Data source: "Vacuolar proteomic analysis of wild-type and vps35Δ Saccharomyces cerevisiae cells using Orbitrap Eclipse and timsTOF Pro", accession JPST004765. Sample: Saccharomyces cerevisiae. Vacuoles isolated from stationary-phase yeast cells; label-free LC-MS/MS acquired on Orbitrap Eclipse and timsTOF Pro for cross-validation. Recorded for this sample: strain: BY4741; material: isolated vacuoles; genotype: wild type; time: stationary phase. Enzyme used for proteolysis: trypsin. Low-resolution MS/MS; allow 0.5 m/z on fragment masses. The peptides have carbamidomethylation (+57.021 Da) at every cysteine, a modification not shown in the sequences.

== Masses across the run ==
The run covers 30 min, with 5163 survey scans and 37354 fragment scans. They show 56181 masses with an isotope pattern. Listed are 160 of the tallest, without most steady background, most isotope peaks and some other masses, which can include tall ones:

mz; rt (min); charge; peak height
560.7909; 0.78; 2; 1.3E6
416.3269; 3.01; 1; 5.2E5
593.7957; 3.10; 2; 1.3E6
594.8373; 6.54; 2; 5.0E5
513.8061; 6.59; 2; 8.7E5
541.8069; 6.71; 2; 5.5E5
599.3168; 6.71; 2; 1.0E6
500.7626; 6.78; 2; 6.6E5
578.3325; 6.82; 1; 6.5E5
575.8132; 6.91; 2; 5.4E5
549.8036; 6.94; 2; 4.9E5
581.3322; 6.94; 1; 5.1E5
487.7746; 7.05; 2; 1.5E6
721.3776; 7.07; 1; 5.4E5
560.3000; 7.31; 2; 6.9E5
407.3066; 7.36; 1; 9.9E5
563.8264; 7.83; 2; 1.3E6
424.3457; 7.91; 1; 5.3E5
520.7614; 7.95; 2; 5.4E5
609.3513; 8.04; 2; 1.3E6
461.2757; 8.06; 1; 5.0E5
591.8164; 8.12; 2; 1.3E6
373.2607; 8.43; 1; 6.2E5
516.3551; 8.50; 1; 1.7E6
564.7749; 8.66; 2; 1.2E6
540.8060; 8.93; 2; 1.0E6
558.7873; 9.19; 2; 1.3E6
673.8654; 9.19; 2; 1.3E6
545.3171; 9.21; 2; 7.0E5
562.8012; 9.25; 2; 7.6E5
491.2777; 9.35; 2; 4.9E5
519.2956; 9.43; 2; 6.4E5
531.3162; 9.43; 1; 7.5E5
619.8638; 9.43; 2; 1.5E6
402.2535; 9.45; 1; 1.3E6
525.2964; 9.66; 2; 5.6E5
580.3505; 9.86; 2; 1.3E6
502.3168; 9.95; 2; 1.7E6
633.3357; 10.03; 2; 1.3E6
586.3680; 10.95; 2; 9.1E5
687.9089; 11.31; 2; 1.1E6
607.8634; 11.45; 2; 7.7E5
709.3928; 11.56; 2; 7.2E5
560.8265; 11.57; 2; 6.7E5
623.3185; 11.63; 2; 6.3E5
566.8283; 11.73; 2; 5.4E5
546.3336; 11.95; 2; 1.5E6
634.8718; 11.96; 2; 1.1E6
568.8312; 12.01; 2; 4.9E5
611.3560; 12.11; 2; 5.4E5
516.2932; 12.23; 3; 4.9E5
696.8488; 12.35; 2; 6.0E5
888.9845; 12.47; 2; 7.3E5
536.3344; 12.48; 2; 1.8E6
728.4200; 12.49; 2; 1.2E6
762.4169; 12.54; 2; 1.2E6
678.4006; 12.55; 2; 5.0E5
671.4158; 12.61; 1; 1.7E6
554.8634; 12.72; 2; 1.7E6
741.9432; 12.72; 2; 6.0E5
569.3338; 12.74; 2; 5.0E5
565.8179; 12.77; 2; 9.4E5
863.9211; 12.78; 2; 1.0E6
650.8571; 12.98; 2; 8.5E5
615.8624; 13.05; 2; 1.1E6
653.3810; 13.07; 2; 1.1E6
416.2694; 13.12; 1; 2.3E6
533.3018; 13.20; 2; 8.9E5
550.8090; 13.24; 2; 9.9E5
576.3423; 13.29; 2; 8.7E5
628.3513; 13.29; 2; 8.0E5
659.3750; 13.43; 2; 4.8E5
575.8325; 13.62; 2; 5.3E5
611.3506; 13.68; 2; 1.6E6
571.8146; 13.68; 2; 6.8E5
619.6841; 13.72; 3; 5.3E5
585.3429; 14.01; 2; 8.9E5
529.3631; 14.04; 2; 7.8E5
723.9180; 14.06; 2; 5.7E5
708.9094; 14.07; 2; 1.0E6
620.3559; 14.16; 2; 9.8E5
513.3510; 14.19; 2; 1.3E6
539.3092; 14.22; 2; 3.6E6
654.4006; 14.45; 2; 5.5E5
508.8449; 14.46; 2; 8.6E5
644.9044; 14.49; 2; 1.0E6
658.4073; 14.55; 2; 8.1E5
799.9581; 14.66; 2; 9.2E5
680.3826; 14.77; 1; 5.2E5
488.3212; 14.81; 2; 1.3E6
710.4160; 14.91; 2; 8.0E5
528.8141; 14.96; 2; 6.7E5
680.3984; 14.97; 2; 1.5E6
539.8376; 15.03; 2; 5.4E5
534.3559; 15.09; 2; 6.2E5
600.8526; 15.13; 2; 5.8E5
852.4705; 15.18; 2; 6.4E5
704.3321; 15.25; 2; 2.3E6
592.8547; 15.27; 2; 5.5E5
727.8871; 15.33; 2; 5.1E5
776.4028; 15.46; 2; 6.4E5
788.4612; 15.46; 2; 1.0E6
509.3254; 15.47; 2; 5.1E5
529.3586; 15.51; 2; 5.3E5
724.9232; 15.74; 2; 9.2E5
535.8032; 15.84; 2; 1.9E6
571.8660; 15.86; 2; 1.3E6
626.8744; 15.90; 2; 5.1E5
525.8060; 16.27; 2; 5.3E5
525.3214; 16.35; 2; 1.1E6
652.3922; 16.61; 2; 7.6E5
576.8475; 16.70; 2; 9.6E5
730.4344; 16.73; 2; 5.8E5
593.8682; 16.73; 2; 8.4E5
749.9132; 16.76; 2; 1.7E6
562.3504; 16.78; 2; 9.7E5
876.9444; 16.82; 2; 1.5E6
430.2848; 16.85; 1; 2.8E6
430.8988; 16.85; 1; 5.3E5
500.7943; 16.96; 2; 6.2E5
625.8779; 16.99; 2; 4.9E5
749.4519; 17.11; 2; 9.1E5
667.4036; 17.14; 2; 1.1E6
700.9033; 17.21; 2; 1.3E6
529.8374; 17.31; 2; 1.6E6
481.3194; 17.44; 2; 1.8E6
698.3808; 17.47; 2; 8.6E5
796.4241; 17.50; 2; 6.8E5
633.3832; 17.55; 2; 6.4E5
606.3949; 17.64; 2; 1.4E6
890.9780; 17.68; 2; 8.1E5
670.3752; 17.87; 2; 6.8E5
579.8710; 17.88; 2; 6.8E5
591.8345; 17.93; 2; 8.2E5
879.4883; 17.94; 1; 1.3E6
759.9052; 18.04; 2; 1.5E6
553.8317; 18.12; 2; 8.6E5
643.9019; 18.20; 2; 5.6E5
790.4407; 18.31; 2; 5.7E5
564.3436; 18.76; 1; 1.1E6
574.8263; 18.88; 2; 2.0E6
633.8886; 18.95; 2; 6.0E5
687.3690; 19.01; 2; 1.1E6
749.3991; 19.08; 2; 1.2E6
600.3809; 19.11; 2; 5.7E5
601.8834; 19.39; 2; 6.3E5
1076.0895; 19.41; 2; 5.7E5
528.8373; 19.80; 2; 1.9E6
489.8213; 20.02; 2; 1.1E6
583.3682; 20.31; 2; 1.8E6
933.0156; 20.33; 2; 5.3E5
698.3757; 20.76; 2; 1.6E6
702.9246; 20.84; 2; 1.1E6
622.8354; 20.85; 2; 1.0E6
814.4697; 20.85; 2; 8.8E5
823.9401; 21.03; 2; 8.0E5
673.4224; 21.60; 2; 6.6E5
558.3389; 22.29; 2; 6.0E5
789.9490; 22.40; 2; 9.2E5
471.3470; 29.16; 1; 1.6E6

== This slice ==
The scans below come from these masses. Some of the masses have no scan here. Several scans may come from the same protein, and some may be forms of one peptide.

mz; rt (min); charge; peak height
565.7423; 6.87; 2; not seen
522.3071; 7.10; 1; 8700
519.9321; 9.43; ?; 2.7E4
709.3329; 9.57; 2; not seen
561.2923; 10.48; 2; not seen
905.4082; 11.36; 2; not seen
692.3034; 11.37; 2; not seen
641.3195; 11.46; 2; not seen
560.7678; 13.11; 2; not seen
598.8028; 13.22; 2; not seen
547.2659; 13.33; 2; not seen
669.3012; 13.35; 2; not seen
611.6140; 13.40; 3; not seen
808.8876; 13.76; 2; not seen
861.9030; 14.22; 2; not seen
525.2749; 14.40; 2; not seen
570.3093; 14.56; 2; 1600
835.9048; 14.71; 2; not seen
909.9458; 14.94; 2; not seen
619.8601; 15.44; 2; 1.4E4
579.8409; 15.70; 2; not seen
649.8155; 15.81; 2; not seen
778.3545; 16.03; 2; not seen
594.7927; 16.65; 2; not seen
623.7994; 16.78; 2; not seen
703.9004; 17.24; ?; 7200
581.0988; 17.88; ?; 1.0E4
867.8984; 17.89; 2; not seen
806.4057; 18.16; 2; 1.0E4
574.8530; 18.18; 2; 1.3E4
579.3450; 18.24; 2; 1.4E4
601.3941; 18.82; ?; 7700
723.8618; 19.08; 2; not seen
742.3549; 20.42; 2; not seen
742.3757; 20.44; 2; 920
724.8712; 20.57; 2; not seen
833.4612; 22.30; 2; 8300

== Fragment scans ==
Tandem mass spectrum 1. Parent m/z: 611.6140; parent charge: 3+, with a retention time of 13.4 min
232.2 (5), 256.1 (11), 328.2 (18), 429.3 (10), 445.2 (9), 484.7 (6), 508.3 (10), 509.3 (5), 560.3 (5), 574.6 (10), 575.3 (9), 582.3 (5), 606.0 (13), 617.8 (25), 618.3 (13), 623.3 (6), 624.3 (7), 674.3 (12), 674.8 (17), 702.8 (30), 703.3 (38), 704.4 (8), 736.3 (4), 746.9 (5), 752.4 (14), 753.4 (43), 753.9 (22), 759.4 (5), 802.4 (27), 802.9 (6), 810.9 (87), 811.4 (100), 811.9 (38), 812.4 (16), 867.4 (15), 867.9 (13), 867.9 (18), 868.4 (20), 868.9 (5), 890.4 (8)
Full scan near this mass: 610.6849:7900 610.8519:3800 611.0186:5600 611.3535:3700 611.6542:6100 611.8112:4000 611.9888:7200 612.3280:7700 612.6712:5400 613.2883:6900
Suggested sequence: VLDTGIDTEHEDFEGR (0.99)
Protein: Subtilisin-like protease 3 (YSP3, P25036)
Fragment matches: y2 +GR 232.2, y4 +FE 508.3, y5 +D 623.3, y6 +E 752.4, y7^2 +H 445.2, y9^2 +TE 560.3, y10^2 +D 617.8, y11^2 +I 674.3, y12^2 +G 702.8, y13^2 +T 753.4, y14^2 +D 810.9, y15^2 +L 867.4, b3 +VLD 328.2, b4 +T 429.3, y4+i 509.3

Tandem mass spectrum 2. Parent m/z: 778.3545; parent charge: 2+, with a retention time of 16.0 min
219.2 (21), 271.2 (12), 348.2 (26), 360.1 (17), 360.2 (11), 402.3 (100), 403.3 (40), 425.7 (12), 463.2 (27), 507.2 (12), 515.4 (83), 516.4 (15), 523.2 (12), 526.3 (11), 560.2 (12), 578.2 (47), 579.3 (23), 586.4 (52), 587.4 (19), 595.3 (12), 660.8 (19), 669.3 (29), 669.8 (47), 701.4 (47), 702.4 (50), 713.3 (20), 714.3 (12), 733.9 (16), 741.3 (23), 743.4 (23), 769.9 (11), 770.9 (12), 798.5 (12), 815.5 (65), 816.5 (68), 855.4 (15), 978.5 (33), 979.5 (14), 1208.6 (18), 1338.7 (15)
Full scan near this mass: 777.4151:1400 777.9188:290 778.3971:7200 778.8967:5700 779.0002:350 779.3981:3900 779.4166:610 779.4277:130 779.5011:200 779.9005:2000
Suggested sequence: AFEDDYNDAINIR (0.99)
Protein: Ypt/Rab-type GTPase YPT7 (YPT7, P32939)
Fragment matches: y3 +NIR 402.3, y4 +I 515.4, y5 +A 586.4, y6 +D 701.4, y7 +N 815.5, y8 +Y 978.5, y10 +DD 1208.6, y11^2 +E 669.3, b2 +AF 219.2, b3 +E 348.2, b4 +D 463.2, b5 +D 578.2, b6 +Y 741.3, b7 +N 855.4, y2-NH3 271.2, y7-NH3 798.5, y12-H2O^2 733.9, b5-H2O 560.2, a6 713.3, y4+i 516.4, b5+i 579.3, y5+i 587.4, y8+i 979.5

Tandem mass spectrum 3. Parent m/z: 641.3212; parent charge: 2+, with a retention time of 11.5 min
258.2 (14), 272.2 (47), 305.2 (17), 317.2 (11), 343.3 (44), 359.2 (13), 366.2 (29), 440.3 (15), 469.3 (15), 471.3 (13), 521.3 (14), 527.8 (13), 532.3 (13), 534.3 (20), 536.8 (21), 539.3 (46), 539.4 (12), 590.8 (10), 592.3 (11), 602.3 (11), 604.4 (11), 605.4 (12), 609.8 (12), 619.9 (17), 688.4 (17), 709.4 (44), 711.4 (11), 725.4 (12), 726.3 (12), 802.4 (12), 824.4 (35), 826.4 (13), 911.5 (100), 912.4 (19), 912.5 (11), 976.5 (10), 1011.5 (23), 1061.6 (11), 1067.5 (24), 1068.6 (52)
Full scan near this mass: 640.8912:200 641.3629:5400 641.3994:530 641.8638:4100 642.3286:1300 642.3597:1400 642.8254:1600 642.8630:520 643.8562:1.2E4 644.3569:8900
Suggested sequence: TIGVSDGISM[+15.9949]GTK (0.99)
Protein: Dihydroxy-acid dehydratase, mitochondrial (ILV3, P39522)
Fragment matches: y3 +GTK 305.2, y5 +SM[+15.9949] 539.3, y7 +GI 709.4, y8 +D 824.4, y9 +S 911.5, y11 +GV 1067.5, y11^2 534.3, y12^2 +I 590.8, b3 +TIG 272.2, y5-H2O 521.3, b5-H2O 440.3, b8-H2O 725.4, a4 343.3, a7 602.3, y9+i 912.4

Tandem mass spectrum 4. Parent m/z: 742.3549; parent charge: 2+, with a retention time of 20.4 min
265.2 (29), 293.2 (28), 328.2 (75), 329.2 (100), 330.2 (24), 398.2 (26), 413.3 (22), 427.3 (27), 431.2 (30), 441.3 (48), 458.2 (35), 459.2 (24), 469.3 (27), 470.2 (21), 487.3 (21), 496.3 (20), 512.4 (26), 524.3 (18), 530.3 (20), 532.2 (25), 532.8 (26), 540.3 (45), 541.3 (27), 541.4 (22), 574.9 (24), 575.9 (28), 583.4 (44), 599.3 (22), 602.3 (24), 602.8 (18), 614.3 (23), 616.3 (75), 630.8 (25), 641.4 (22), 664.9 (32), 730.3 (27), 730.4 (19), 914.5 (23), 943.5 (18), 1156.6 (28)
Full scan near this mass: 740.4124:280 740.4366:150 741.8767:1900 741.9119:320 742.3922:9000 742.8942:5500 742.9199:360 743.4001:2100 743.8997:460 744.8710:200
Suggested sequence: AQQLVGDNSIEYF (0.25)
Protein: Malate dehydrogenase, peroxisomal (MDH3, P32419), if the peptide is right
Fragment matches: y2 +YF 329.2, y3 +E 458.2, y10 1156.6, b3 +AQQ 328.2, b4 +L 441.3, b5 +V 540.3, a4 413.3, a5 512.4

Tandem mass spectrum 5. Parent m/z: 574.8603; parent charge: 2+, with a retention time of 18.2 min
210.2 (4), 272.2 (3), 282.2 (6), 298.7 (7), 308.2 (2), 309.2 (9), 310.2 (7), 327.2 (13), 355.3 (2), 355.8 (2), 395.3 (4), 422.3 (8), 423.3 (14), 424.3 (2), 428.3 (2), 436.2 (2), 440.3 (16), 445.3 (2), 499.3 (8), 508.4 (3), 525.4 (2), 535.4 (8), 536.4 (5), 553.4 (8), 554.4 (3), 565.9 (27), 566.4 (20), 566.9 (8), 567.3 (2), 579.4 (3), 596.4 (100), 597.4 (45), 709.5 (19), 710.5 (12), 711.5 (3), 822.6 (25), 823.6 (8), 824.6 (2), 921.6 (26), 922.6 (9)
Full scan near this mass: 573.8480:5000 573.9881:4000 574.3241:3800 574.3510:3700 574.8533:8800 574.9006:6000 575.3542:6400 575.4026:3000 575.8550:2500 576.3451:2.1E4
Suggested sequence: QVVLIPAGVPR (0.99)
Protein: Malate dehydrogenase, peroxisomal (MDH3, P32419)
Fragment matches: y2 +PR 272.2, y4 +GV 428.3, y5 +A 499.3, y6 +P 596.4, y6^2 298.7, y7 +I 709.5, y7^2 355.3, y8 +L 822.6, y9 +V 921.6, b3 +QVV 327.2, b4 +L 440.3, b5 +I 553.4, y6-NH3 579.4, b2-H2O 210.2, b3-H2O 309.2, b4-H2O 422.3, b4-NH3 423.3, b5-H2O 535.4, a5 525.4, parent-H2O^2 565.9, b4-NH3+i 424.3, b5+i 554.4, y6+i 597.4, y8+i 823.6, y9+i 922.6

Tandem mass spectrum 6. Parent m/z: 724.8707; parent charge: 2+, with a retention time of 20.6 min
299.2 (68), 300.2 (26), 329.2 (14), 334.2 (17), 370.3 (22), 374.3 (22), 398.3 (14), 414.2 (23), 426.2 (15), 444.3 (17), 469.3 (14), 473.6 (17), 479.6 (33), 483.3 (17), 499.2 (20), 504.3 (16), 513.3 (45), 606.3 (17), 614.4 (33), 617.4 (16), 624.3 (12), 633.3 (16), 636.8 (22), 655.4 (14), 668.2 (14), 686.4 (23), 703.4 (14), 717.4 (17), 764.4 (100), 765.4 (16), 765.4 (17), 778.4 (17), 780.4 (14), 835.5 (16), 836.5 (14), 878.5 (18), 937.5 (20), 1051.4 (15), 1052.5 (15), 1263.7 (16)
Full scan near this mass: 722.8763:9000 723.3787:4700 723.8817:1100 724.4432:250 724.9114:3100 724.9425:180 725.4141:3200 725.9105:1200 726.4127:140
Suggested sequence: AINVDTAFEEIAR (0.99)
Protein: Ypt/Rab-type GTPase YPT7 (YPT7, P32939)
Fragment matches: y5 617.4, y6 +F 764.4, y7 +A 835.5, y9 +DT 1051.4, b3 +AIN 299.2, b4 +V 398.3, b5 +D 513.3, b6 +T 614.4, a4 370.3, y6+i 765.4

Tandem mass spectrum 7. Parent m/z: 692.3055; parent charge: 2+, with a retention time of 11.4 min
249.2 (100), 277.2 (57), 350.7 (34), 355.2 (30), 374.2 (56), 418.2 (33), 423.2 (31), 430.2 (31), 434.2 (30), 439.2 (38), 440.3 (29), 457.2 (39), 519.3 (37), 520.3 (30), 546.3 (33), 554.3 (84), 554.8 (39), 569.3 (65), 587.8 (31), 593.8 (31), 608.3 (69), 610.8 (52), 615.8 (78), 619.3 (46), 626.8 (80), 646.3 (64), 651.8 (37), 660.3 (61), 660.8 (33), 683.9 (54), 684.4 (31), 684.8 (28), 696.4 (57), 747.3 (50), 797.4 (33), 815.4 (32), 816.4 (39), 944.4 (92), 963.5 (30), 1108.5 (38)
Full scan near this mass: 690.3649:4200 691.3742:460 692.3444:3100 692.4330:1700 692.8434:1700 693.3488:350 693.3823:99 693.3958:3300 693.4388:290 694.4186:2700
Suggested sequence: YLYENNM[+15.9949]LHGN (0.99)
Protein: Dihydroxy-acid dehydratase, mitochondrial (ILV3, P39522)
Fragment matches: y7 815.4, y8 +E 944.4, y9^2 +Y 554.3, y10^2 +L 610.8, b2 +YL 277.2, b4 +YE 569.3, b6 +NN 797.4, a2 249.2, b3 or y4 440.3

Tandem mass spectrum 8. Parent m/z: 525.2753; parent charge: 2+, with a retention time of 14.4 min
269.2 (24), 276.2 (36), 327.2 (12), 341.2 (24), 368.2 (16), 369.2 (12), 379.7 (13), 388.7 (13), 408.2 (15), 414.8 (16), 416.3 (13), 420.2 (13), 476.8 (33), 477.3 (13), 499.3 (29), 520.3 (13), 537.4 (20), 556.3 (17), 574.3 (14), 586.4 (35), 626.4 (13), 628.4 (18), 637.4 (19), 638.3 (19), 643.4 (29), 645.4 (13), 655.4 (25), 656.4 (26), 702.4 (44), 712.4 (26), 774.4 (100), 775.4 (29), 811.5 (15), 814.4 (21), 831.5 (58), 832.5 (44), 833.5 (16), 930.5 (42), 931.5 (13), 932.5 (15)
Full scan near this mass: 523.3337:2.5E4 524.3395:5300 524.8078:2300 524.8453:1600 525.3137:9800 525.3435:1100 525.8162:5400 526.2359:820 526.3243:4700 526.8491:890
Suggested sequence: FKPGNVMGVT (0.98)
Protein: Malate dehydrogenase, peroxisomal (MDH3, P32419)
Fragment matches: y8 774.4, b6 643.4, b8 +MG 831.5, b8^2 416.3, b9 +V 930.5, b6-NH3 626.4, b8-NH3 814.4, y3 or b2 276.2, y8+i 775.4, b9+i 931.5

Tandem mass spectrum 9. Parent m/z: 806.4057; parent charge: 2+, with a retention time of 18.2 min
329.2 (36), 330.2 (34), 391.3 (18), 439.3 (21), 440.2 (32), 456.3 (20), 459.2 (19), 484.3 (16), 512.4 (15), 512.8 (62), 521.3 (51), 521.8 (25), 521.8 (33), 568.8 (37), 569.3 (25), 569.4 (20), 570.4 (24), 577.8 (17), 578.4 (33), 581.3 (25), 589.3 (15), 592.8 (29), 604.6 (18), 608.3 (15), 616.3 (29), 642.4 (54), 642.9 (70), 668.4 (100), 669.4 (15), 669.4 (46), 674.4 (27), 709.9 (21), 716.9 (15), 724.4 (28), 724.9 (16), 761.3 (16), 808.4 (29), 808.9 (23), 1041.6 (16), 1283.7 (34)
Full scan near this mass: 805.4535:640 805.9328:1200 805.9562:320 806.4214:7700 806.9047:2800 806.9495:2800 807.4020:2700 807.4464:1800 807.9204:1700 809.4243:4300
Suggested sequence: KAQQLVGDNSIEYF (0.75)
Protein: Malate dehydrogenase, peroxisomal (MDH3, P32419), if the peptide is right
Fragment matches: y2 +YF 329.2, b4 456.3, b5 +L 569.3, b6 +V 668.4, b10 1041.6, b10^2 521.3, b11^2 +I 577.8, b12 +E 1283.7, b12^2 642.4, y3-H2O 440.2, b4-NH3 439.3, b6+i 669.4

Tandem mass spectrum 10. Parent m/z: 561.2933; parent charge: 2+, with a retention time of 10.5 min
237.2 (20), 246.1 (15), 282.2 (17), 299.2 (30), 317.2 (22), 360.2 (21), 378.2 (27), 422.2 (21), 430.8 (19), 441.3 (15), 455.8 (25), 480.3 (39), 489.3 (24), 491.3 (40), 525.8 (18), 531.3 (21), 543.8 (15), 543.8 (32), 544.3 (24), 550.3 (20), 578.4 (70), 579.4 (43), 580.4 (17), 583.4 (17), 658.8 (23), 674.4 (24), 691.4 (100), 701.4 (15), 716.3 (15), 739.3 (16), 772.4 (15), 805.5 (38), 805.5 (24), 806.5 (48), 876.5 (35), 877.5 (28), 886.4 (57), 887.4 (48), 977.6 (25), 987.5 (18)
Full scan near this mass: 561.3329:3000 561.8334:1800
Suggested sequence: GSTANLSLGSSK (0.99)
Protein: Subtilisin-like protease 3 (YSP3, P25036)
Fragment matches: y4 378.2, y5 +L 491.3, y6 +S 578.4, y7 +L 691.4, y8 +N 805.5, y9 +A 876.5, y10 +T 977.6, y10^2 489.3, b3 +GST 246.1, b4 +A 317.2, b6 +NL 544.3, y4-H2O 360.2, y7-NH3 674.4, b4-H2O 299.2

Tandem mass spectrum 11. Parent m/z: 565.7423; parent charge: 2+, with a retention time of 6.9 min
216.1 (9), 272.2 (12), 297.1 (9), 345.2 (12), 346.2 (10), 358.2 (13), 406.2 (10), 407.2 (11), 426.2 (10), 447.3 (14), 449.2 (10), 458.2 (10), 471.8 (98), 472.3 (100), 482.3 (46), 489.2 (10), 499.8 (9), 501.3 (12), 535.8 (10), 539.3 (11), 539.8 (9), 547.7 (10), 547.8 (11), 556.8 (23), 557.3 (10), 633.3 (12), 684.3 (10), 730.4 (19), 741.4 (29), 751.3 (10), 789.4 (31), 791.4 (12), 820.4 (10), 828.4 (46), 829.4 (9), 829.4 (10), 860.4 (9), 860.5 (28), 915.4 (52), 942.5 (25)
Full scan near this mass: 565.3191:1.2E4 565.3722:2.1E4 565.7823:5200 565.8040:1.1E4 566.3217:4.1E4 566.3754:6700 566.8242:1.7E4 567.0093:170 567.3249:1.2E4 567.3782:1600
Suggested sequence: TNSSCVGYDK (0.80)
Protein: Malate dehydrogenase, peroxisomal (MDH3, P32419), if the peptide is right
Fragment matches: y4 482.3, y6 +CV 741.4, y7 +S 828.4, y8 +S 915.4, y8^2 458.2, b2 +TN 216.1, y3-H2O 407.2, parent-H2O^2 556.8, y7+i 829.4

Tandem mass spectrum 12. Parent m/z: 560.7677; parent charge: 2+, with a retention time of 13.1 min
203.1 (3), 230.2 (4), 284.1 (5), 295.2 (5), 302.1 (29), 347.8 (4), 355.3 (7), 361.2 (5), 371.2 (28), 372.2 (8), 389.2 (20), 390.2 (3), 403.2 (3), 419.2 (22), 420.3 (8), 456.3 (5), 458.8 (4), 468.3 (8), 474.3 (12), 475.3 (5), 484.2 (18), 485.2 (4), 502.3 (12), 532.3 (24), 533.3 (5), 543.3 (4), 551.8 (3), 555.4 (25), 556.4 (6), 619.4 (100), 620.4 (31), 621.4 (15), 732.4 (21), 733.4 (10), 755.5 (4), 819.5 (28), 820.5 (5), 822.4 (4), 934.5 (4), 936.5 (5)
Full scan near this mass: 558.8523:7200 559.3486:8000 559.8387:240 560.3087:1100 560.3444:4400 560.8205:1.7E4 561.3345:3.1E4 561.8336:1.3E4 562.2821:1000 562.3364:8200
Suggested sequence: DADSISLPM[+15.9949]R (0.99)
Protein: Single-stranded nucleic acid-binding protein (SBP1, P10080)
Fragment matches: y3 +PM[+15.9949]R 419.2, y4 +L 532.3, y5 +S 619.4, y6 +I 732.4, y7 +S 819.5, y8 +D 934.5, b3 +DAD 302.1, b4 +S 389.2, b5 +I 502.3, y8-H2O^2 458.8, b3-H2O 284.1, b4-H2O 371.2, b5-H2O 484.2, a4 361.2, a5 474.3, parent-H2O^2 551.8, b4-H2O+i 372.2, b4+i 390.2, y3+i 420.3, y4+i 533.3, y5+i 620.4, y6+i 733.4, y7+i 820.5

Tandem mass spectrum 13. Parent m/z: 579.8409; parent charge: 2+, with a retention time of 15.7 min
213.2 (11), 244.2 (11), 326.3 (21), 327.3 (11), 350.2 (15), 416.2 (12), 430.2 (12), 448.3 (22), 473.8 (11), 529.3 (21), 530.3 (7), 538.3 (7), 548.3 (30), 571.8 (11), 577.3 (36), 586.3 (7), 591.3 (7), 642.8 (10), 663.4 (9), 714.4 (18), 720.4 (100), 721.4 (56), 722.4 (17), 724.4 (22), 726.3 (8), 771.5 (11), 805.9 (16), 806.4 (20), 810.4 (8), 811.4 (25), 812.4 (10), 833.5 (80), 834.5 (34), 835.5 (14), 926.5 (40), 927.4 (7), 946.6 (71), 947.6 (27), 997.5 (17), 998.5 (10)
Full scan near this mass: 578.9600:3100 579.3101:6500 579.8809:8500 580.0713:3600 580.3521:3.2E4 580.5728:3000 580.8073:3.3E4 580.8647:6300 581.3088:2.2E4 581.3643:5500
Suggested sequence: VIILGDSGVGKT (0.99)
Protein: Ypt/Rab-type GTPase YPT7 (YPT7, P32939)
Fragment matches: y6 548.3, y7 +D 663.4, y8 +G 720.4, y9 +L 833.5, y10 +I 946.6, y10^2 473.8, b2 +VI 213.2, b3 +I 326.3, y8+i 721.4, y9+i 834.5, y10+i 947.6

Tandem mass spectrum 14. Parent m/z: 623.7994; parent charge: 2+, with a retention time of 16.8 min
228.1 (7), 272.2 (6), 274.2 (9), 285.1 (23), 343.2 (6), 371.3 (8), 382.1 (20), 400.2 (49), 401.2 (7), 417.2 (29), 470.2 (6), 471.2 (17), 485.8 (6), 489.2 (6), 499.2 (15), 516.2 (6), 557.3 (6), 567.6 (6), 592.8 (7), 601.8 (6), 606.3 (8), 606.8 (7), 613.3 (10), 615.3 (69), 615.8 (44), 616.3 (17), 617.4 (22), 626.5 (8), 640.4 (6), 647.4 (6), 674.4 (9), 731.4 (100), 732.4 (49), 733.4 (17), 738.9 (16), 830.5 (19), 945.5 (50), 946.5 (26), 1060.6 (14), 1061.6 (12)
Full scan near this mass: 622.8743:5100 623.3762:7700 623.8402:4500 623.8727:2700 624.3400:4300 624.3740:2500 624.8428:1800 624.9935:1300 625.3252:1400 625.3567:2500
Suggested sequence: WDDVGGLDEIK (0.99)
Protein: Cell division control protein 48 (CDC48, P25694)
Fragment matches: y5 617.4, y6 +G 674.4, y7 +G 731.4, y8 +V 830.5, y9 +D 945.5, y10 +D 1060.6, b3 +WDD 417.2, b4 +V 516.2, y3-H2O 371.3, b2-NH3 285.1, b4-NH3 499.2, a2 274.2, y7+i 732.4, y9+i 946.5

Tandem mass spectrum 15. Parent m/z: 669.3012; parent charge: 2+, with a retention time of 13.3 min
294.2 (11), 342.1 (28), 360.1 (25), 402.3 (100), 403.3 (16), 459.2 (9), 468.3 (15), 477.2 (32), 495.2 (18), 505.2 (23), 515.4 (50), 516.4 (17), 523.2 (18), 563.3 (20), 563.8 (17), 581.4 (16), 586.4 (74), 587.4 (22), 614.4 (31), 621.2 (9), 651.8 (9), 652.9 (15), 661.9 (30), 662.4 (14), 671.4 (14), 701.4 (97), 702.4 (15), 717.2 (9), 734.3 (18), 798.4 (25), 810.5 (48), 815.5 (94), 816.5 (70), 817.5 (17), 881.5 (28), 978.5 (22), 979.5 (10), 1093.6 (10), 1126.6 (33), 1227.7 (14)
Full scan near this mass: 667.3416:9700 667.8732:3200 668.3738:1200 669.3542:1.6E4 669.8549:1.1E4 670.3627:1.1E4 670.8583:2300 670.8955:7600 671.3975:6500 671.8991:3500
Compared with scan 2, this peptide measures about 218.11 Da lighter. Recurring here: scan 2's y3, y4, y5, y6, y7 and y8. Moved by the same mass: that scan's b5 to 360.1 (b3 here), b6 to 523.2 (b4 here).
Suggested sequence: EDDYNDAINIR (0.99)
Protein: Ypt/Rab-type GTPase YPT7 (YPT7, P32939)
Fragment matches: y3 +NIR 402.3, y4 +I 515.4, y5 +A 586.4, y6 +D 701.4, y7 +N 815.5, y8 +Y 978.5, y9 +D 1093.6, b3 +EDD 360.1, b4 +Y 523.2, y7-NH3 798.4, b3-H2O 342.1, b4-H2O 505.2, b6-H2O 734.3, a4 495.2, y3+i 403.3, y4+i 516.4, y5+i 587.4, y6+i 702.4, y8+i 979.5

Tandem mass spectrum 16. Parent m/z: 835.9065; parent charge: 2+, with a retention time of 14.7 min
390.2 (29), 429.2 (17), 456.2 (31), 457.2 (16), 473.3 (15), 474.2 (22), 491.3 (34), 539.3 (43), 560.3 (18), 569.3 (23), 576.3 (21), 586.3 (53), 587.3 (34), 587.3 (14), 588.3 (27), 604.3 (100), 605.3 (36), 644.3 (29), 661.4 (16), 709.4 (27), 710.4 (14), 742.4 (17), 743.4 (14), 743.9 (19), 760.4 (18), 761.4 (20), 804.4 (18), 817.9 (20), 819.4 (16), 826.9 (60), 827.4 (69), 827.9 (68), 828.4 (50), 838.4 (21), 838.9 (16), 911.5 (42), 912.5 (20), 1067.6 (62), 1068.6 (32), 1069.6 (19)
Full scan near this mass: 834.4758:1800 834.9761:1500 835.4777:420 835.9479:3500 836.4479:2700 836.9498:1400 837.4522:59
Relative to scan 3, this peptide measures about 389.17 Da heavier. Shared peaks include scan 3's y5, y7, y9 and y11. Shifted by that mass: scan 3's b3 to 661.4 (b6 here).
Suggested sequence: QFNTIGVSDGISM[+15.9949]GTK (0.90)
Protein: Dihydroxy-acid dehydratase, mitochondrial (ILV3, P39522)
Fragment matches: y5 539.3, y7 +GI 709.4, y9 +SD 911.5, y9^2 456.2, y11 +GV 1067.6, b3 +QFN 390.2, b4 +T 491.3, b5 +I 604.3, b6 +G 661.4, b7 +V 760.4, b4-H2O 473.3, b4-NH3 474.2, b5-H2O 586.3, b6-NH3 644.3, b7-H2O 742.4, a5 576.3, a8 819.4, parent-H2O^2 826.9, b5+i 605.3, y7+i 710.4, y9+i 912.5, y11+i 1068.6

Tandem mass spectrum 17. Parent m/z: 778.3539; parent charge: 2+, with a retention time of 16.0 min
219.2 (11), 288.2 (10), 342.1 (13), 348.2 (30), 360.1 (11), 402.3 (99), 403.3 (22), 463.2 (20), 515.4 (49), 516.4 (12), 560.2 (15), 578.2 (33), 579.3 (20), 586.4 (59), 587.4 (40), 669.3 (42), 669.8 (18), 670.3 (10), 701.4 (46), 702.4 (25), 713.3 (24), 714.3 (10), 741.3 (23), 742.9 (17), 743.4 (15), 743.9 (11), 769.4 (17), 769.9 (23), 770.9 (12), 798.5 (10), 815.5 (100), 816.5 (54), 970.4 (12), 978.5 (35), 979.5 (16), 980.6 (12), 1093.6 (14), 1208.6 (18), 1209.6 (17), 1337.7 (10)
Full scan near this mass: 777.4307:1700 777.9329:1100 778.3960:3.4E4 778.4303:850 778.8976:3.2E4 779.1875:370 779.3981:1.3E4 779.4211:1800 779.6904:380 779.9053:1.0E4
The same precursor as scan 2 and at about the same time. The peaks in common include that scan's y3, y4, y5, y6, y7, y8, y10 and y11^2.
Suggested sequence: AFEDDYNDAINIR (0.99)
Protein: Ypt/Rab-type GTPase YPT7 (YPT7, P32939)
Fragment matches: y2 +IR 288.2, y3 +N 402.3, y4 +I 515.4, y5 +A 586.4, y6 +D 701.4, y7 +N 815.5, y8 +Y 978.5, y9 +D 1093.6, y10 +D 1208.6, y11 +E 1337.7, y11^2 669.3, y12^2 +F 742.9, b2 +AF 219.2, b3 +E 348.2, b4 +D 463.2, b5 +D 578.2, b6 +Y 741.3, b8 +ND 970.4, y7-NH3 798.5, b5-H2O 560.2, a6 713.3, parent-H2O^2 769.4, y3+i 403.3, y4+i 516.4, y6+i 702.4, y7+i 816.5, y8+i 979.5, y10+i 1209.6

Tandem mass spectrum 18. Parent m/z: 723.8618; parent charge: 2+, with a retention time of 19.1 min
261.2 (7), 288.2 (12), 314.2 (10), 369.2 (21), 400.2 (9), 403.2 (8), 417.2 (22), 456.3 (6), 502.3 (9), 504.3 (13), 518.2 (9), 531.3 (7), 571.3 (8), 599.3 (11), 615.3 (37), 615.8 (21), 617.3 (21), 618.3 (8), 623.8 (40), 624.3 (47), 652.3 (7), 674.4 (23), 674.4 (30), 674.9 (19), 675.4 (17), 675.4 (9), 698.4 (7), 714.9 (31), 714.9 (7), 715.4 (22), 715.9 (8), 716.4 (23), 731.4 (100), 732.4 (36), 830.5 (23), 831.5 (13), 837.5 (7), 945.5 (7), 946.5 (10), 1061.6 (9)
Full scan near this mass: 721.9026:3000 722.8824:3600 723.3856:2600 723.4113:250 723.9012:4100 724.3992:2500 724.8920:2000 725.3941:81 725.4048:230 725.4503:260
Against scan 14, this peptide measures about 200.12 Da heavier. Shared peaks include scan 14's y6, y7, y8 and y9. Shifted by that mass: that scan's b4 to 716.4 (b6 here).
Suggested sequence: VTWDDVGGLDEIK (0.99)
Protein: Cell division control protein 48 (CDC48, P25694)
Fragment matches: y4 504.3, y6 +GL 674.4, y7 +G 731.4, y8 +V 830.5, y9 +D 945.5, y11^2 +WD 623.8, b4 502.3, b6 +DV 716.4, b3-H2O 369.2, b5-H2O 599.3, b6-H2O 698.4, b5 or y5 617.3, parent-H2O^2 714.9, y7+i 732.4, y8+i 831.5

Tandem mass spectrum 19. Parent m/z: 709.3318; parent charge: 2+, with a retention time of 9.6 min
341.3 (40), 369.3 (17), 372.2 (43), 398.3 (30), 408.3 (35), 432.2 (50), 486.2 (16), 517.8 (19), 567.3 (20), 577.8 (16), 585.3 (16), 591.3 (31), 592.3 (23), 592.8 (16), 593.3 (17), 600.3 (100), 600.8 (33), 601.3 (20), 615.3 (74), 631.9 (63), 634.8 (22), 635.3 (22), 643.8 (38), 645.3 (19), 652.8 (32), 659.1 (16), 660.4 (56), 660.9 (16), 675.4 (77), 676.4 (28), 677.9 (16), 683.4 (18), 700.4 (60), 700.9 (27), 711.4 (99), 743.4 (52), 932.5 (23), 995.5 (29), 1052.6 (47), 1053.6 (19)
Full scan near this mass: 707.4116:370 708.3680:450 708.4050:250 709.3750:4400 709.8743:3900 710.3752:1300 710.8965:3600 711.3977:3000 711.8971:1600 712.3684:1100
Suggested sequence: SFHNEKPETESL (0.99)
Protein: Malate dehydrogenase, peroxisomal (MDH3, P32419)
Fragment matches: y6 675.4, y8 +EK 932.5, b3 +SFH 372.2, b4 +N 486.2, b5 +E 615.3, b6 +K 743.4, b10^2 600.3, b11^2 +S 643.8, b9-H2O 1052.6, parent-H2O^2 700.4, y6+i 676.4, b9-H2O+i 1053.6

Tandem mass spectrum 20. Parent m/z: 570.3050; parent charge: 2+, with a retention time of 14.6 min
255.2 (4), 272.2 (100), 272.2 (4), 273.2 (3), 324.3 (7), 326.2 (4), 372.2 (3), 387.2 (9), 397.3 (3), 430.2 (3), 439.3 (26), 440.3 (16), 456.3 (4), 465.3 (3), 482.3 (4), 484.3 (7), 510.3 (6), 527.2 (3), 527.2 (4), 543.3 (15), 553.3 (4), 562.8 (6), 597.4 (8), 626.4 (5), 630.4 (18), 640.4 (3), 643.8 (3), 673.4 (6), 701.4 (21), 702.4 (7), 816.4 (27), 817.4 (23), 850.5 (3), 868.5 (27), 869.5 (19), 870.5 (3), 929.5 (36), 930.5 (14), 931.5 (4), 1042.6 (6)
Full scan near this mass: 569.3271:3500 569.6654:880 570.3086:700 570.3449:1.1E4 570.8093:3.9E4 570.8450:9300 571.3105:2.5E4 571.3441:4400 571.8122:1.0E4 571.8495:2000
Suggested sequence: PLLDASGVDPR (0.99)
Protein: Cell division control protein 48 (CDC48, P25694)
Fragment matches: y2 +PR 272.2, y3 +D 387.2, y5 +GV 543.3, y6 +S 630.4, y7 +A 701.4, y8 +D 816.4, y9 +L 929.5, y9^2 465.3, y10 +L 1042.6, b3 +PLL 324.3, b4 +D 439.3, b5 +A 510.3, b6 +S 597.4, b9 +GVD 868.5, y2-NH3 255.2, y9-H2O^2 456.3, b9-H2O 850.5, a5 482.3, a7 626.4, y7+i 702.4, b9+i 869.5, y9+i 930.5

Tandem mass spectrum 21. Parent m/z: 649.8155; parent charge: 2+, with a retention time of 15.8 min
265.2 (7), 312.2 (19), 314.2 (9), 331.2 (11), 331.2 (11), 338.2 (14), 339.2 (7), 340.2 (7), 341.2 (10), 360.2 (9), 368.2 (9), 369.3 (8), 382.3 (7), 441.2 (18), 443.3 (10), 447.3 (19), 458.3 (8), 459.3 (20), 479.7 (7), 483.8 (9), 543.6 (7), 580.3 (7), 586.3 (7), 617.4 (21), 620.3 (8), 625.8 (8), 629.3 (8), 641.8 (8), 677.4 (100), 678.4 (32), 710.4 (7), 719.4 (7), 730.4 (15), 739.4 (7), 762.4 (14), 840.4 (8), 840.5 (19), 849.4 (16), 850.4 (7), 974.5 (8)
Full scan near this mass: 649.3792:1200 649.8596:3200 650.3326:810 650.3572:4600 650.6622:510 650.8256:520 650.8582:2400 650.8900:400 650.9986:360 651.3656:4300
Suggested sequence: ETVEYPVLHPD (0.70)
Protein: Cell division control protein 48 (CDC48, P25694), if the peptide is right
Fragment matches: y3 +HPD 368.2, y5 +VL 580.3, y6 +P 677.4, y7 +Y 840.5, b4 459.3, b6 +YP 719.4, b3-H2O 312.2, b4-H2O 441.2, y6+i 678.4

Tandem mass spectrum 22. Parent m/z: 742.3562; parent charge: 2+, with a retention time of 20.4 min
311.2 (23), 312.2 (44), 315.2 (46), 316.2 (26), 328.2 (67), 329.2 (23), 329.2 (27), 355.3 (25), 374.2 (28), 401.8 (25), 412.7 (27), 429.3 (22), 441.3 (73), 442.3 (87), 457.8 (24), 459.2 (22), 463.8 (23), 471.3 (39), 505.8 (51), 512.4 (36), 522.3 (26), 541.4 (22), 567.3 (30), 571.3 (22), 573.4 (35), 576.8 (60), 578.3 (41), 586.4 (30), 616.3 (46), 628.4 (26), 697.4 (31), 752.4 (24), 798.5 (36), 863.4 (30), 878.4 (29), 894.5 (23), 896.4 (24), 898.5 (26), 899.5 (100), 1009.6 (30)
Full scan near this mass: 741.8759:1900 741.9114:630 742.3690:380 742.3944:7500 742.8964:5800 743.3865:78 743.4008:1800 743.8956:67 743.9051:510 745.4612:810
Suggested sequence: AQQLVGDNSIEYF (0.40)
Protein: Malate dehydrogenase, peroxisomal (MDH3, P32419), if the peptide is right
Fragment matches: y4 571.3, b3 +AQQ 328.2, b4 +L 441.3, b5-H2O 522.3, b9-NH3 896.4, a5 512.4, b3-NH3 or y2-H2O 311.2

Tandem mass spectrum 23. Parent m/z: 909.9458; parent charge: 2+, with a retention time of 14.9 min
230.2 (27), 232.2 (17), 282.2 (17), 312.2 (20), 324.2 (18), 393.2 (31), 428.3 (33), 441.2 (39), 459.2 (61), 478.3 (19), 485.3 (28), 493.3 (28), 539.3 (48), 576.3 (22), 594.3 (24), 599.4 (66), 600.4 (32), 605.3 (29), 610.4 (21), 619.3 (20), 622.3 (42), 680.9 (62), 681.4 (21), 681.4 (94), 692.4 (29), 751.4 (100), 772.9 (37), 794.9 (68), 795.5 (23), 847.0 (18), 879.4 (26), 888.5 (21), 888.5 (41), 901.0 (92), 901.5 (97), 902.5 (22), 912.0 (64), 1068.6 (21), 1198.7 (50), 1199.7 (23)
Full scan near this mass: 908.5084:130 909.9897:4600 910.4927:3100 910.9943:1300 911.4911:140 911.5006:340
Suggested sequence: ETVEYPVLHPDQYTK (0.90)
Protein: Cell division control protein 48 (CDC48, P25694)
Fragment matches: y4 539.3, y6 +PD 751.4, y7 +H 888.5, y10^2 +PVL 599.4, y11^2 +Y 680.9, y13^2 +VE 794.9, b4 459.2, b5 +Y 622.3, b9 1068.6, y2-H2O 230.2, y3-H2O 393.2, b3-H2O 312.2, b4-H2O 441.2, b5-NH3 605.3, a5 594.3, parent-H2O^2 901.0

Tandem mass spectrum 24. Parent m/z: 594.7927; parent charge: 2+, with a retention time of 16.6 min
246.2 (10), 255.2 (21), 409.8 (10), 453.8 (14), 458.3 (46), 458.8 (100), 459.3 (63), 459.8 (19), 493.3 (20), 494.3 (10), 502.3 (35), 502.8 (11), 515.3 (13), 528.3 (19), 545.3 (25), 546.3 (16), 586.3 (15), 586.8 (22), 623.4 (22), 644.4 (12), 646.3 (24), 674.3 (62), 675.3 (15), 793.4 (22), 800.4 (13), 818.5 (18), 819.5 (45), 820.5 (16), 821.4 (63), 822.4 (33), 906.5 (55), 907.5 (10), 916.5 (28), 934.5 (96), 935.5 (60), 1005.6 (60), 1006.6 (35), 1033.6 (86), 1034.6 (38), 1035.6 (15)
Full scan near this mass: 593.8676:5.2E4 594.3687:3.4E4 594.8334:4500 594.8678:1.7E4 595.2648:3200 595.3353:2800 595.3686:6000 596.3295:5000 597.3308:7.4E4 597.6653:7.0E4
Suggested sequence: SWRDEFLVH (0.99)
Protein: Ypt/Rab-type GTPase YPT7 (YPT7, P32939)
Fragment matches: y2 +VH 255.2, y4 +FL 515.3, y5 +E 644.4, y7^2 +RD 458.3, b4 545.3, b5 +E 674.3, b6 +F 821.4, b7 +L 934.5, b8 +V 1033.6, b4-NH3 528.3, b7-H2O 916.5, a2 246.2, a5 646.3, a6 793.4, b5+i 675.3, b6+i 822.4, b7+i 935.5, b8+i 1034.6

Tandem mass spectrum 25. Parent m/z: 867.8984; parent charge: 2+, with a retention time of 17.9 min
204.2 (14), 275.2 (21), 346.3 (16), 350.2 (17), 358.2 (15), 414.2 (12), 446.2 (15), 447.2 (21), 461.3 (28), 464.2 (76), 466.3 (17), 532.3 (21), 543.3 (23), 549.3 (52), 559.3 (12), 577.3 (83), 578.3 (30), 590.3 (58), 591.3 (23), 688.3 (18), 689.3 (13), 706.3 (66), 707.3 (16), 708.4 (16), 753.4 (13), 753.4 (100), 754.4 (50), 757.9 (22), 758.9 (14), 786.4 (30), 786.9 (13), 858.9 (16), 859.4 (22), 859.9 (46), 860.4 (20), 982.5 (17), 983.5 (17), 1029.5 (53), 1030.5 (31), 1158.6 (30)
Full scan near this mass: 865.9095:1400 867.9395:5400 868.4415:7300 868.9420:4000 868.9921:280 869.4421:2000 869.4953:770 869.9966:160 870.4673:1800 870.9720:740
Suggested sequence: YGQDLEYLYEDAAGK (0.99)
Protein: Subtilisin-like protease 3 (YSP3, P25036)
Fragment matches: y2 +GK 204.2, y3 +A 275.2, y4 +A 346.3, y5 +D 461.3, y6 +E 590.3, y7 +Y 753.4, y9 +YL 1029.5, y10 +E 1158.6, y13^2 +QDL 757.9, y14^2 +G 786.4, b4 464.2, b5 +L 577.3, b6 +E 706.3, b8 +YL 982.5, b4-H2O 446.2, b4-NH3 447.2, b5-H2O 559.3, b6-H2O 688.3, a5 549.3, parent-H2O^2 858.9, b5+i 578.3, y6+i 591.3, b6+i 707.3, y7+i 754.4, y9+i 1030.5

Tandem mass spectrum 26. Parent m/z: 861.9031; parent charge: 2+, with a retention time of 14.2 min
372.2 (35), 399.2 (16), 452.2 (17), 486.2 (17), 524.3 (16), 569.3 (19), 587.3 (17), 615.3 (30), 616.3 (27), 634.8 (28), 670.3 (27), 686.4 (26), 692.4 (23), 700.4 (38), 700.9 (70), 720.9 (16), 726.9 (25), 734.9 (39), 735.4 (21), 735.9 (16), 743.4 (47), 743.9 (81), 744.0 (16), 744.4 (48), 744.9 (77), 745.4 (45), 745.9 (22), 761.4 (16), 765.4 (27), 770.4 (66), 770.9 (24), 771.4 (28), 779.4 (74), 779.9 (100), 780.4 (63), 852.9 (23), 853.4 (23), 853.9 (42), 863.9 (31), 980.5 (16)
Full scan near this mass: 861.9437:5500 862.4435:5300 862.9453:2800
Compared with scan 19, the neutral mass is about 305.14 Da heavier. Recurring here: scan 19's b3, b4, b5 and b6. Shifted by that mass: scan 19's y6 to 980.5 (y9 here).
Suggested sequence: SFHNEKPETESLSAF (0.99)
Protein: Malate dehydrogenase, peroxisomal (MDH3, P32419)
Fragment matches: y5 524.3, y9 980.5, b3 +SFH 372.2, b4 +N 486.2, b5 +E 615.3, b6 +K 743.4, b12^2 700.4, b13^2 +S 743.9, b14^2 +A 779.4, a5 587.3, parent-H2O^2 852.9

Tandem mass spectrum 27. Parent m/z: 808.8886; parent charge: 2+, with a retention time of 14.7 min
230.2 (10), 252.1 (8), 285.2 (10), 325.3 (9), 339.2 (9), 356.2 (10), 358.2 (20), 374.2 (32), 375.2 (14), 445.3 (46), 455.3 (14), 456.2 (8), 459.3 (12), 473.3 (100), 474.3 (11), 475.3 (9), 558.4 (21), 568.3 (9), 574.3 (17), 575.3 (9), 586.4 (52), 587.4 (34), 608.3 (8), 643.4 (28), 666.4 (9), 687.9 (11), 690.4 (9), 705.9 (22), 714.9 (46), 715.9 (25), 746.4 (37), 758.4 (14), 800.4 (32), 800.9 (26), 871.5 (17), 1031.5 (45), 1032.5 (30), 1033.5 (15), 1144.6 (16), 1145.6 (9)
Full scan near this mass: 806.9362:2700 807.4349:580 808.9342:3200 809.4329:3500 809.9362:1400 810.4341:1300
Suggested sequence: STQGVLGDIGDDTPNK (0.99)
Protein: Subtilisin-like protease 3 (YSP3, P25036)
Fragment matches: y3 +PNK 358.2, y4 +T 459.3, y5 +D 574.3, y7 +GD 746.4, y10 +GDI 1031.5, y11 +L 1144.6, y14^2 +QGV 714.9, b4 374.2, b5 +V 473.3, b6 +L 586.4, b7 +G 643.4, b8 +D 758.4, b9 +I 871.5, y14-H2O^2 705.9, b4-H2O 356.2, b5-H2O 455.3, b6-H2O 568.3, a5 445.3, a6 558.4, b5+i 474.3, y10+i 1032.5, y11+i 1145.6

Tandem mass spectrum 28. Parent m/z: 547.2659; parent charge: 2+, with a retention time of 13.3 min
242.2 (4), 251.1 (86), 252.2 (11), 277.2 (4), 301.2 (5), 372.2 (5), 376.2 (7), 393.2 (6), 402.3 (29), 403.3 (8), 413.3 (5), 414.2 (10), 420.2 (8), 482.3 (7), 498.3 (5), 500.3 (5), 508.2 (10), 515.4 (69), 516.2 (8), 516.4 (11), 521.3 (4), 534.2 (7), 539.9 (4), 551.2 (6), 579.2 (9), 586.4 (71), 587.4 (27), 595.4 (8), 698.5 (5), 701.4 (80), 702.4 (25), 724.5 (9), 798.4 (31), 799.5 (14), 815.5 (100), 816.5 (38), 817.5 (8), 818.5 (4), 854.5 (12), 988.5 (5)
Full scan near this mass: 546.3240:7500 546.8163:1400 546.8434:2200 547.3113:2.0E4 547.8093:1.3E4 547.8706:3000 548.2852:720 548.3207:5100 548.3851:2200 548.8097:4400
Relative to scan 15, the neutral mass is about 244.07 Da lighter. Shared peaks include that scan's y3, y4, y5, y6 and y7.
Suggested sequence: DYNDAINIR (0.99)
Protein: Ypt/Rab-type GTPase YPT7 (YPT7, P32939)
Fragment matches: y3 +NIR 402.3, y4 +I 515.4, y5 +A 586.4, y6 +D 701.4, y7 +N 815.5, b3 +DYN 393.2, b4 +D 508.2, b5 +A 579.2, y4-NH3 498.3, y7-NH3 798.4, b3-NH3 376.2, a2 251.1, a5 551.2, y3+i 403.3, y4+i 516.2, y5+i 587.4, y6+i 702.4, y7-NH3+i 799.5, y7+i 816.5

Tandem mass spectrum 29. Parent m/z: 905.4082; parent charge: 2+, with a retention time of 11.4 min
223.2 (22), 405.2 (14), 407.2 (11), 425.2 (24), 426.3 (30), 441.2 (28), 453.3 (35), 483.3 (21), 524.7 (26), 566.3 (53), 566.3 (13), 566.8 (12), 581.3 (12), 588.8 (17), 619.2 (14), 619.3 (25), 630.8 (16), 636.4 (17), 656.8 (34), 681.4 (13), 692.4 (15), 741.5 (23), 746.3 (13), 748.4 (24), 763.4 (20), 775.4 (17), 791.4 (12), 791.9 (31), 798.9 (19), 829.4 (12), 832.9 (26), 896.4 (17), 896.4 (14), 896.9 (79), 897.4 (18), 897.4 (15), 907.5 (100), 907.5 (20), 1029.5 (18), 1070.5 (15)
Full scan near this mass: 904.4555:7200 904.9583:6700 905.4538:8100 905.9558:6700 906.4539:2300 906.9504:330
Suggested sequence: DLSHINTNSSCVGYDK (0.90)
Protein: Malate dehydrogenase, peroxisomal (MDH3, P32419)
Fragment matches: y3 +YDK 425.2, y5 +VG 581.3, y6 +C 741.5, y9 +NSS 1029.5, y14^2 791.4, b4 453.3, b5 +I 566.3, y3-H2O 407.2, b7-H2O 763.4, parent-H2O^2 896.4

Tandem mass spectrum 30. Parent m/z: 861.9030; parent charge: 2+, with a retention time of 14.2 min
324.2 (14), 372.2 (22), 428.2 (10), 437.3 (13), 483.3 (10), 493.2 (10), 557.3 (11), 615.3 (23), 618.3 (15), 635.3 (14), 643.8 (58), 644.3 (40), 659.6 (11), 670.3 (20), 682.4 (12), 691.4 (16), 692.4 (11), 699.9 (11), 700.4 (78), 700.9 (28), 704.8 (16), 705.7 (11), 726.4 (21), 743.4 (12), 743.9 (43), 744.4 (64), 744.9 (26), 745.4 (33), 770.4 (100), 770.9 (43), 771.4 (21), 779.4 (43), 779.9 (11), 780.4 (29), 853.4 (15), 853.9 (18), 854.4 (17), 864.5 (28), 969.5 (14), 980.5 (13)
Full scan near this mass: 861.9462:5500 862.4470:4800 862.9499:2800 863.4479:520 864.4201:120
Same precursor as scan 26 and at about the same time. The peaks in common include that scan's b3, b5, b6, b12^2, b13^2, b14^2 and y9.
Suggested sequence: SFHNEKPETESLSAF (0.99)
Protein: Malate dehydrogenase, peroxisomal (MDH3, P32419)
Fragment matches: y3 +SAF 324.2, y4 +L 437.3, y9 980.5, b3 +SFH 372.2, b5 +NE 615.3, b6 +K 743.4, b8 +PE 969.5, b11^2 +TES 643.8, b12^2 +L 700.4, b13^2 +S 743.9, b14^2 +A 779.4, b6-NH3 726.4

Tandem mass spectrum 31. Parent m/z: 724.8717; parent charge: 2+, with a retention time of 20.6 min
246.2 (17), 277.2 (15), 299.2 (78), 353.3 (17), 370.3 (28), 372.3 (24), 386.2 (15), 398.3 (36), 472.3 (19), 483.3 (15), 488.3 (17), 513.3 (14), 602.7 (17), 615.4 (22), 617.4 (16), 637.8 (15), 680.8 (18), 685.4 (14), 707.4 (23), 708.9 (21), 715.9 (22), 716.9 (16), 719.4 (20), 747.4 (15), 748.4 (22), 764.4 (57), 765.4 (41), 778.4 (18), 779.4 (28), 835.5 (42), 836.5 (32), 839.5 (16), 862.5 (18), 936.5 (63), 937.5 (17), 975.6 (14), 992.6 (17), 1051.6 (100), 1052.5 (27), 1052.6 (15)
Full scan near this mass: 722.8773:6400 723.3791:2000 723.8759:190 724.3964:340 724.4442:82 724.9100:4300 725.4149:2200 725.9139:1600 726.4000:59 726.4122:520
The same precursor as scan 6 and at about the same time. The peaks in common include that scan's b3, b4, b5, y5, y6, y7 and y9.
Suggested sequence: AINVDTAFEEIAR (0.99)
Protein: Ypt/Rab-type GTPase YPT7 (YPT7, P32939)
Fragment matches: y2 +AR 246.2, y4 +EI 488.3, y5 +E 617.4, y6 +F 764.4, y7 +A 835.5, y8 +T 936.5, y9 +D 1051.6, b3 +AIN 299.2, b4 +V 398.3, b5 +D 513.3, b7 +TA 685.4, y6-NH3 747.4, a4 370.3, parent-H2O^2 715.9, y8+i 937.5, y9+i 1052.5

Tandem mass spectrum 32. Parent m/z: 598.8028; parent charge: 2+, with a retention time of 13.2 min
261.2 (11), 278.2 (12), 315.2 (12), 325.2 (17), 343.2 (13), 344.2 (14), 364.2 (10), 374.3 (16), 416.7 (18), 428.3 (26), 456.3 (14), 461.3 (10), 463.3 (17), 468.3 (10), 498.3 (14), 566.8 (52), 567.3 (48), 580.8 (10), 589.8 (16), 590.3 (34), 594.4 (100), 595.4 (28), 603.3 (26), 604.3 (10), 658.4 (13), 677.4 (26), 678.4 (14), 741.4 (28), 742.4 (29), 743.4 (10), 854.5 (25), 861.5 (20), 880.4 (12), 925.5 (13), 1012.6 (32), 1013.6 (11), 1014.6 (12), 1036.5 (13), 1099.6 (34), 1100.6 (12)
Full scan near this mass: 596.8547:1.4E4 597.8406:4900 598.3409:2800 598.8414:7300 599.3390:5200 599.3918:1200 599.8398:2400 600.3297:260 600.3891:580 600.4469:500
Suggested sequence: PSSALM[+15.9949]GYGLGK (0.99)
Protein: Dihydroxy-acid dehydratase, mitochondrial (ILV3, P39522)
Fragment matches: y4 374.3, y6 +GY 594.4, y7 +M[+15.9949] 741.4, y8 +L 854.5, y9 +A 925.5, y9^2 463.3, y10 +S 1012.6, y11 +S 1099.6, b4 343.2, b5 +L 456.3, b6 +M[+15.9949] 603.3, b9 +GYG 880.4, b4-H2O 325.2, a4 315.2, a5 428.3, parent-H2O^2 589.8, y6+i 595.4, b6+i 604.3, y10+i 1013.6, y11+i 1100.6

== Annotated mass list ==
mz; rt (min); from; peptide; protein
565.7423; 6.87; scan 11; TNSSCVGYDK (uncertain); MDH3, if the peptide is right
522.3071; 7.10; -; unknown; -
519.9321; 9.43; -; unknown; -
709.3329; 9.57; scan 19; SFHNEKPETESL; MDH3
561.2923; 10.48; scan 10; GSTANLSLGSSK; YSP3
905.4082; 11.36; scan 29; DLSHINTNSSCVGYDK; MDH3
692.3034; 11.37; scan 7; YLYENNM[+15.9949]LHGN; ILV3
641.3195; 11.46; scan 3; TIGVSDGISM[+15.9949]GTK; ILV3
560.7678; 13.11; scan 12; DADSISLPM[+15.9949]R; SBP1
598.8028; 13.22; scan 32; PSSALM[+15.9949]GYGLGK; ILV3
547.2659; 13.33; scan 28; DYNDAINIR; YPT7
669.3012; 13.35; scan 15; EDDYNDAINIR; YPT7
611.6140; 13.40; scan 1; VLDTGIDTEHEDFEGR; YSP3
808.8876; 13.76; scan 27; STQGVLGDIGDDTPNK; YSP3
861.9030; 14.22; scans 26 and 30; SFHNEKPETESLSAF; MDH3
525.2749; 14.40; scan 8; FKPGNVMGVT; MDH3
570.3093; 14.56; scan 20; PLLDASGVDPR; CDC48
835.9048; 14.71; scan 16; QFNTIGVSDGISM[+15.9949]GTK; ILV3
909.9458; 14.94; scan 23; ETVEYPVLHPDQYTK; CDC48
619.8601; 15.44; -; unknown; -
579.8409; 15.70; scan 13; VIILGDSGVGKT; YPT7
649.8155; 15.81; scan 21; ETVEYPVLHPD (uncertain); CDC48, if the peptide is right
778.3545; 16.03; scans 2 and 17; AFEDDYNDAINIR; YPT7
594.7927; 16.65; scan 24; SWRDEFLVH; YPT7
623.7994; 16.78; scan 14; WDDVGGLDEIK; CDC48
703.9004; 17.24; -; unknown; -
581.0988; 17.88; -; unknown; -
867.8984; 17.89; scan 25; YGQDLEYLYEDAAGK; YSP3
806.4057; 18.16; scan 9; KAQQLVGDNSIEYF (uncertain); MDH3, if the peptide is right
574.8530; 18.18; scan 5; QVVLIPAGVPR; MDH3
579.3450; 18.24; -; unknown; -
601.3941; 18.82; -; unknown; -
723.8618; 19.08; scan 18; VTWDDVGGLDEIK; CDC48
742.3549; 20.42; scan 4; AQQLVGDNSIEYF (only a guess); MDH3, if the peptide is right
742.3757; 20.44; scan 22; AQQLVGDNSIEYF (only a guess); MDH3, if the peptide is right
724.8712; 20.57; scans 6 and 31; AINVDTAFEEIAR; YPT7
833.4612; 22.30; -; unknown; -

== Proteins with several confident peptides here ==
- Scans 1, 10, 25 and 27: 4 peptides of Subtilisin-like protease 3 (YSP3, P25036). These scans cover residues 191-205, 211-226, 307-318 and 449-464 of its 478 residues.
- Scans 2, 6, 13, 15, 17, 24, 28 and 31: 6 peptides of Ypt/Rab-type GTPase YPT7 (YPT7, P32939). These scans cover residues 11-22, 102-110, 162-174 and 186-198 of its 208 residues.
- Scans 3, 7, 16 and 32: 4 peptides of Dihydroxy-acid dehydratase, mitochondrial (ILV3, P39522). These scans cover residues 94-109, 356-366 and 478-489 of its 585 residues.
- Scans 5, 8, 19, 26, 29 and 30: 5 peptides of Malate dehydrogenase, peroxisomal (MDH3, P32419). These scans cover residues 44-59, 70-80, 137-146 and 251-265 of its 343 residues. Scans 4, 9, 11 and 22 may belong here too.
- Scans 14, 18, 20 and 23: 4 peptides of Cell division control protein 48 (CDC48, P25694). These scans cover residues 7-17, 484-496 and 501-515 of its 835 residues. Scan 21 may belong here too.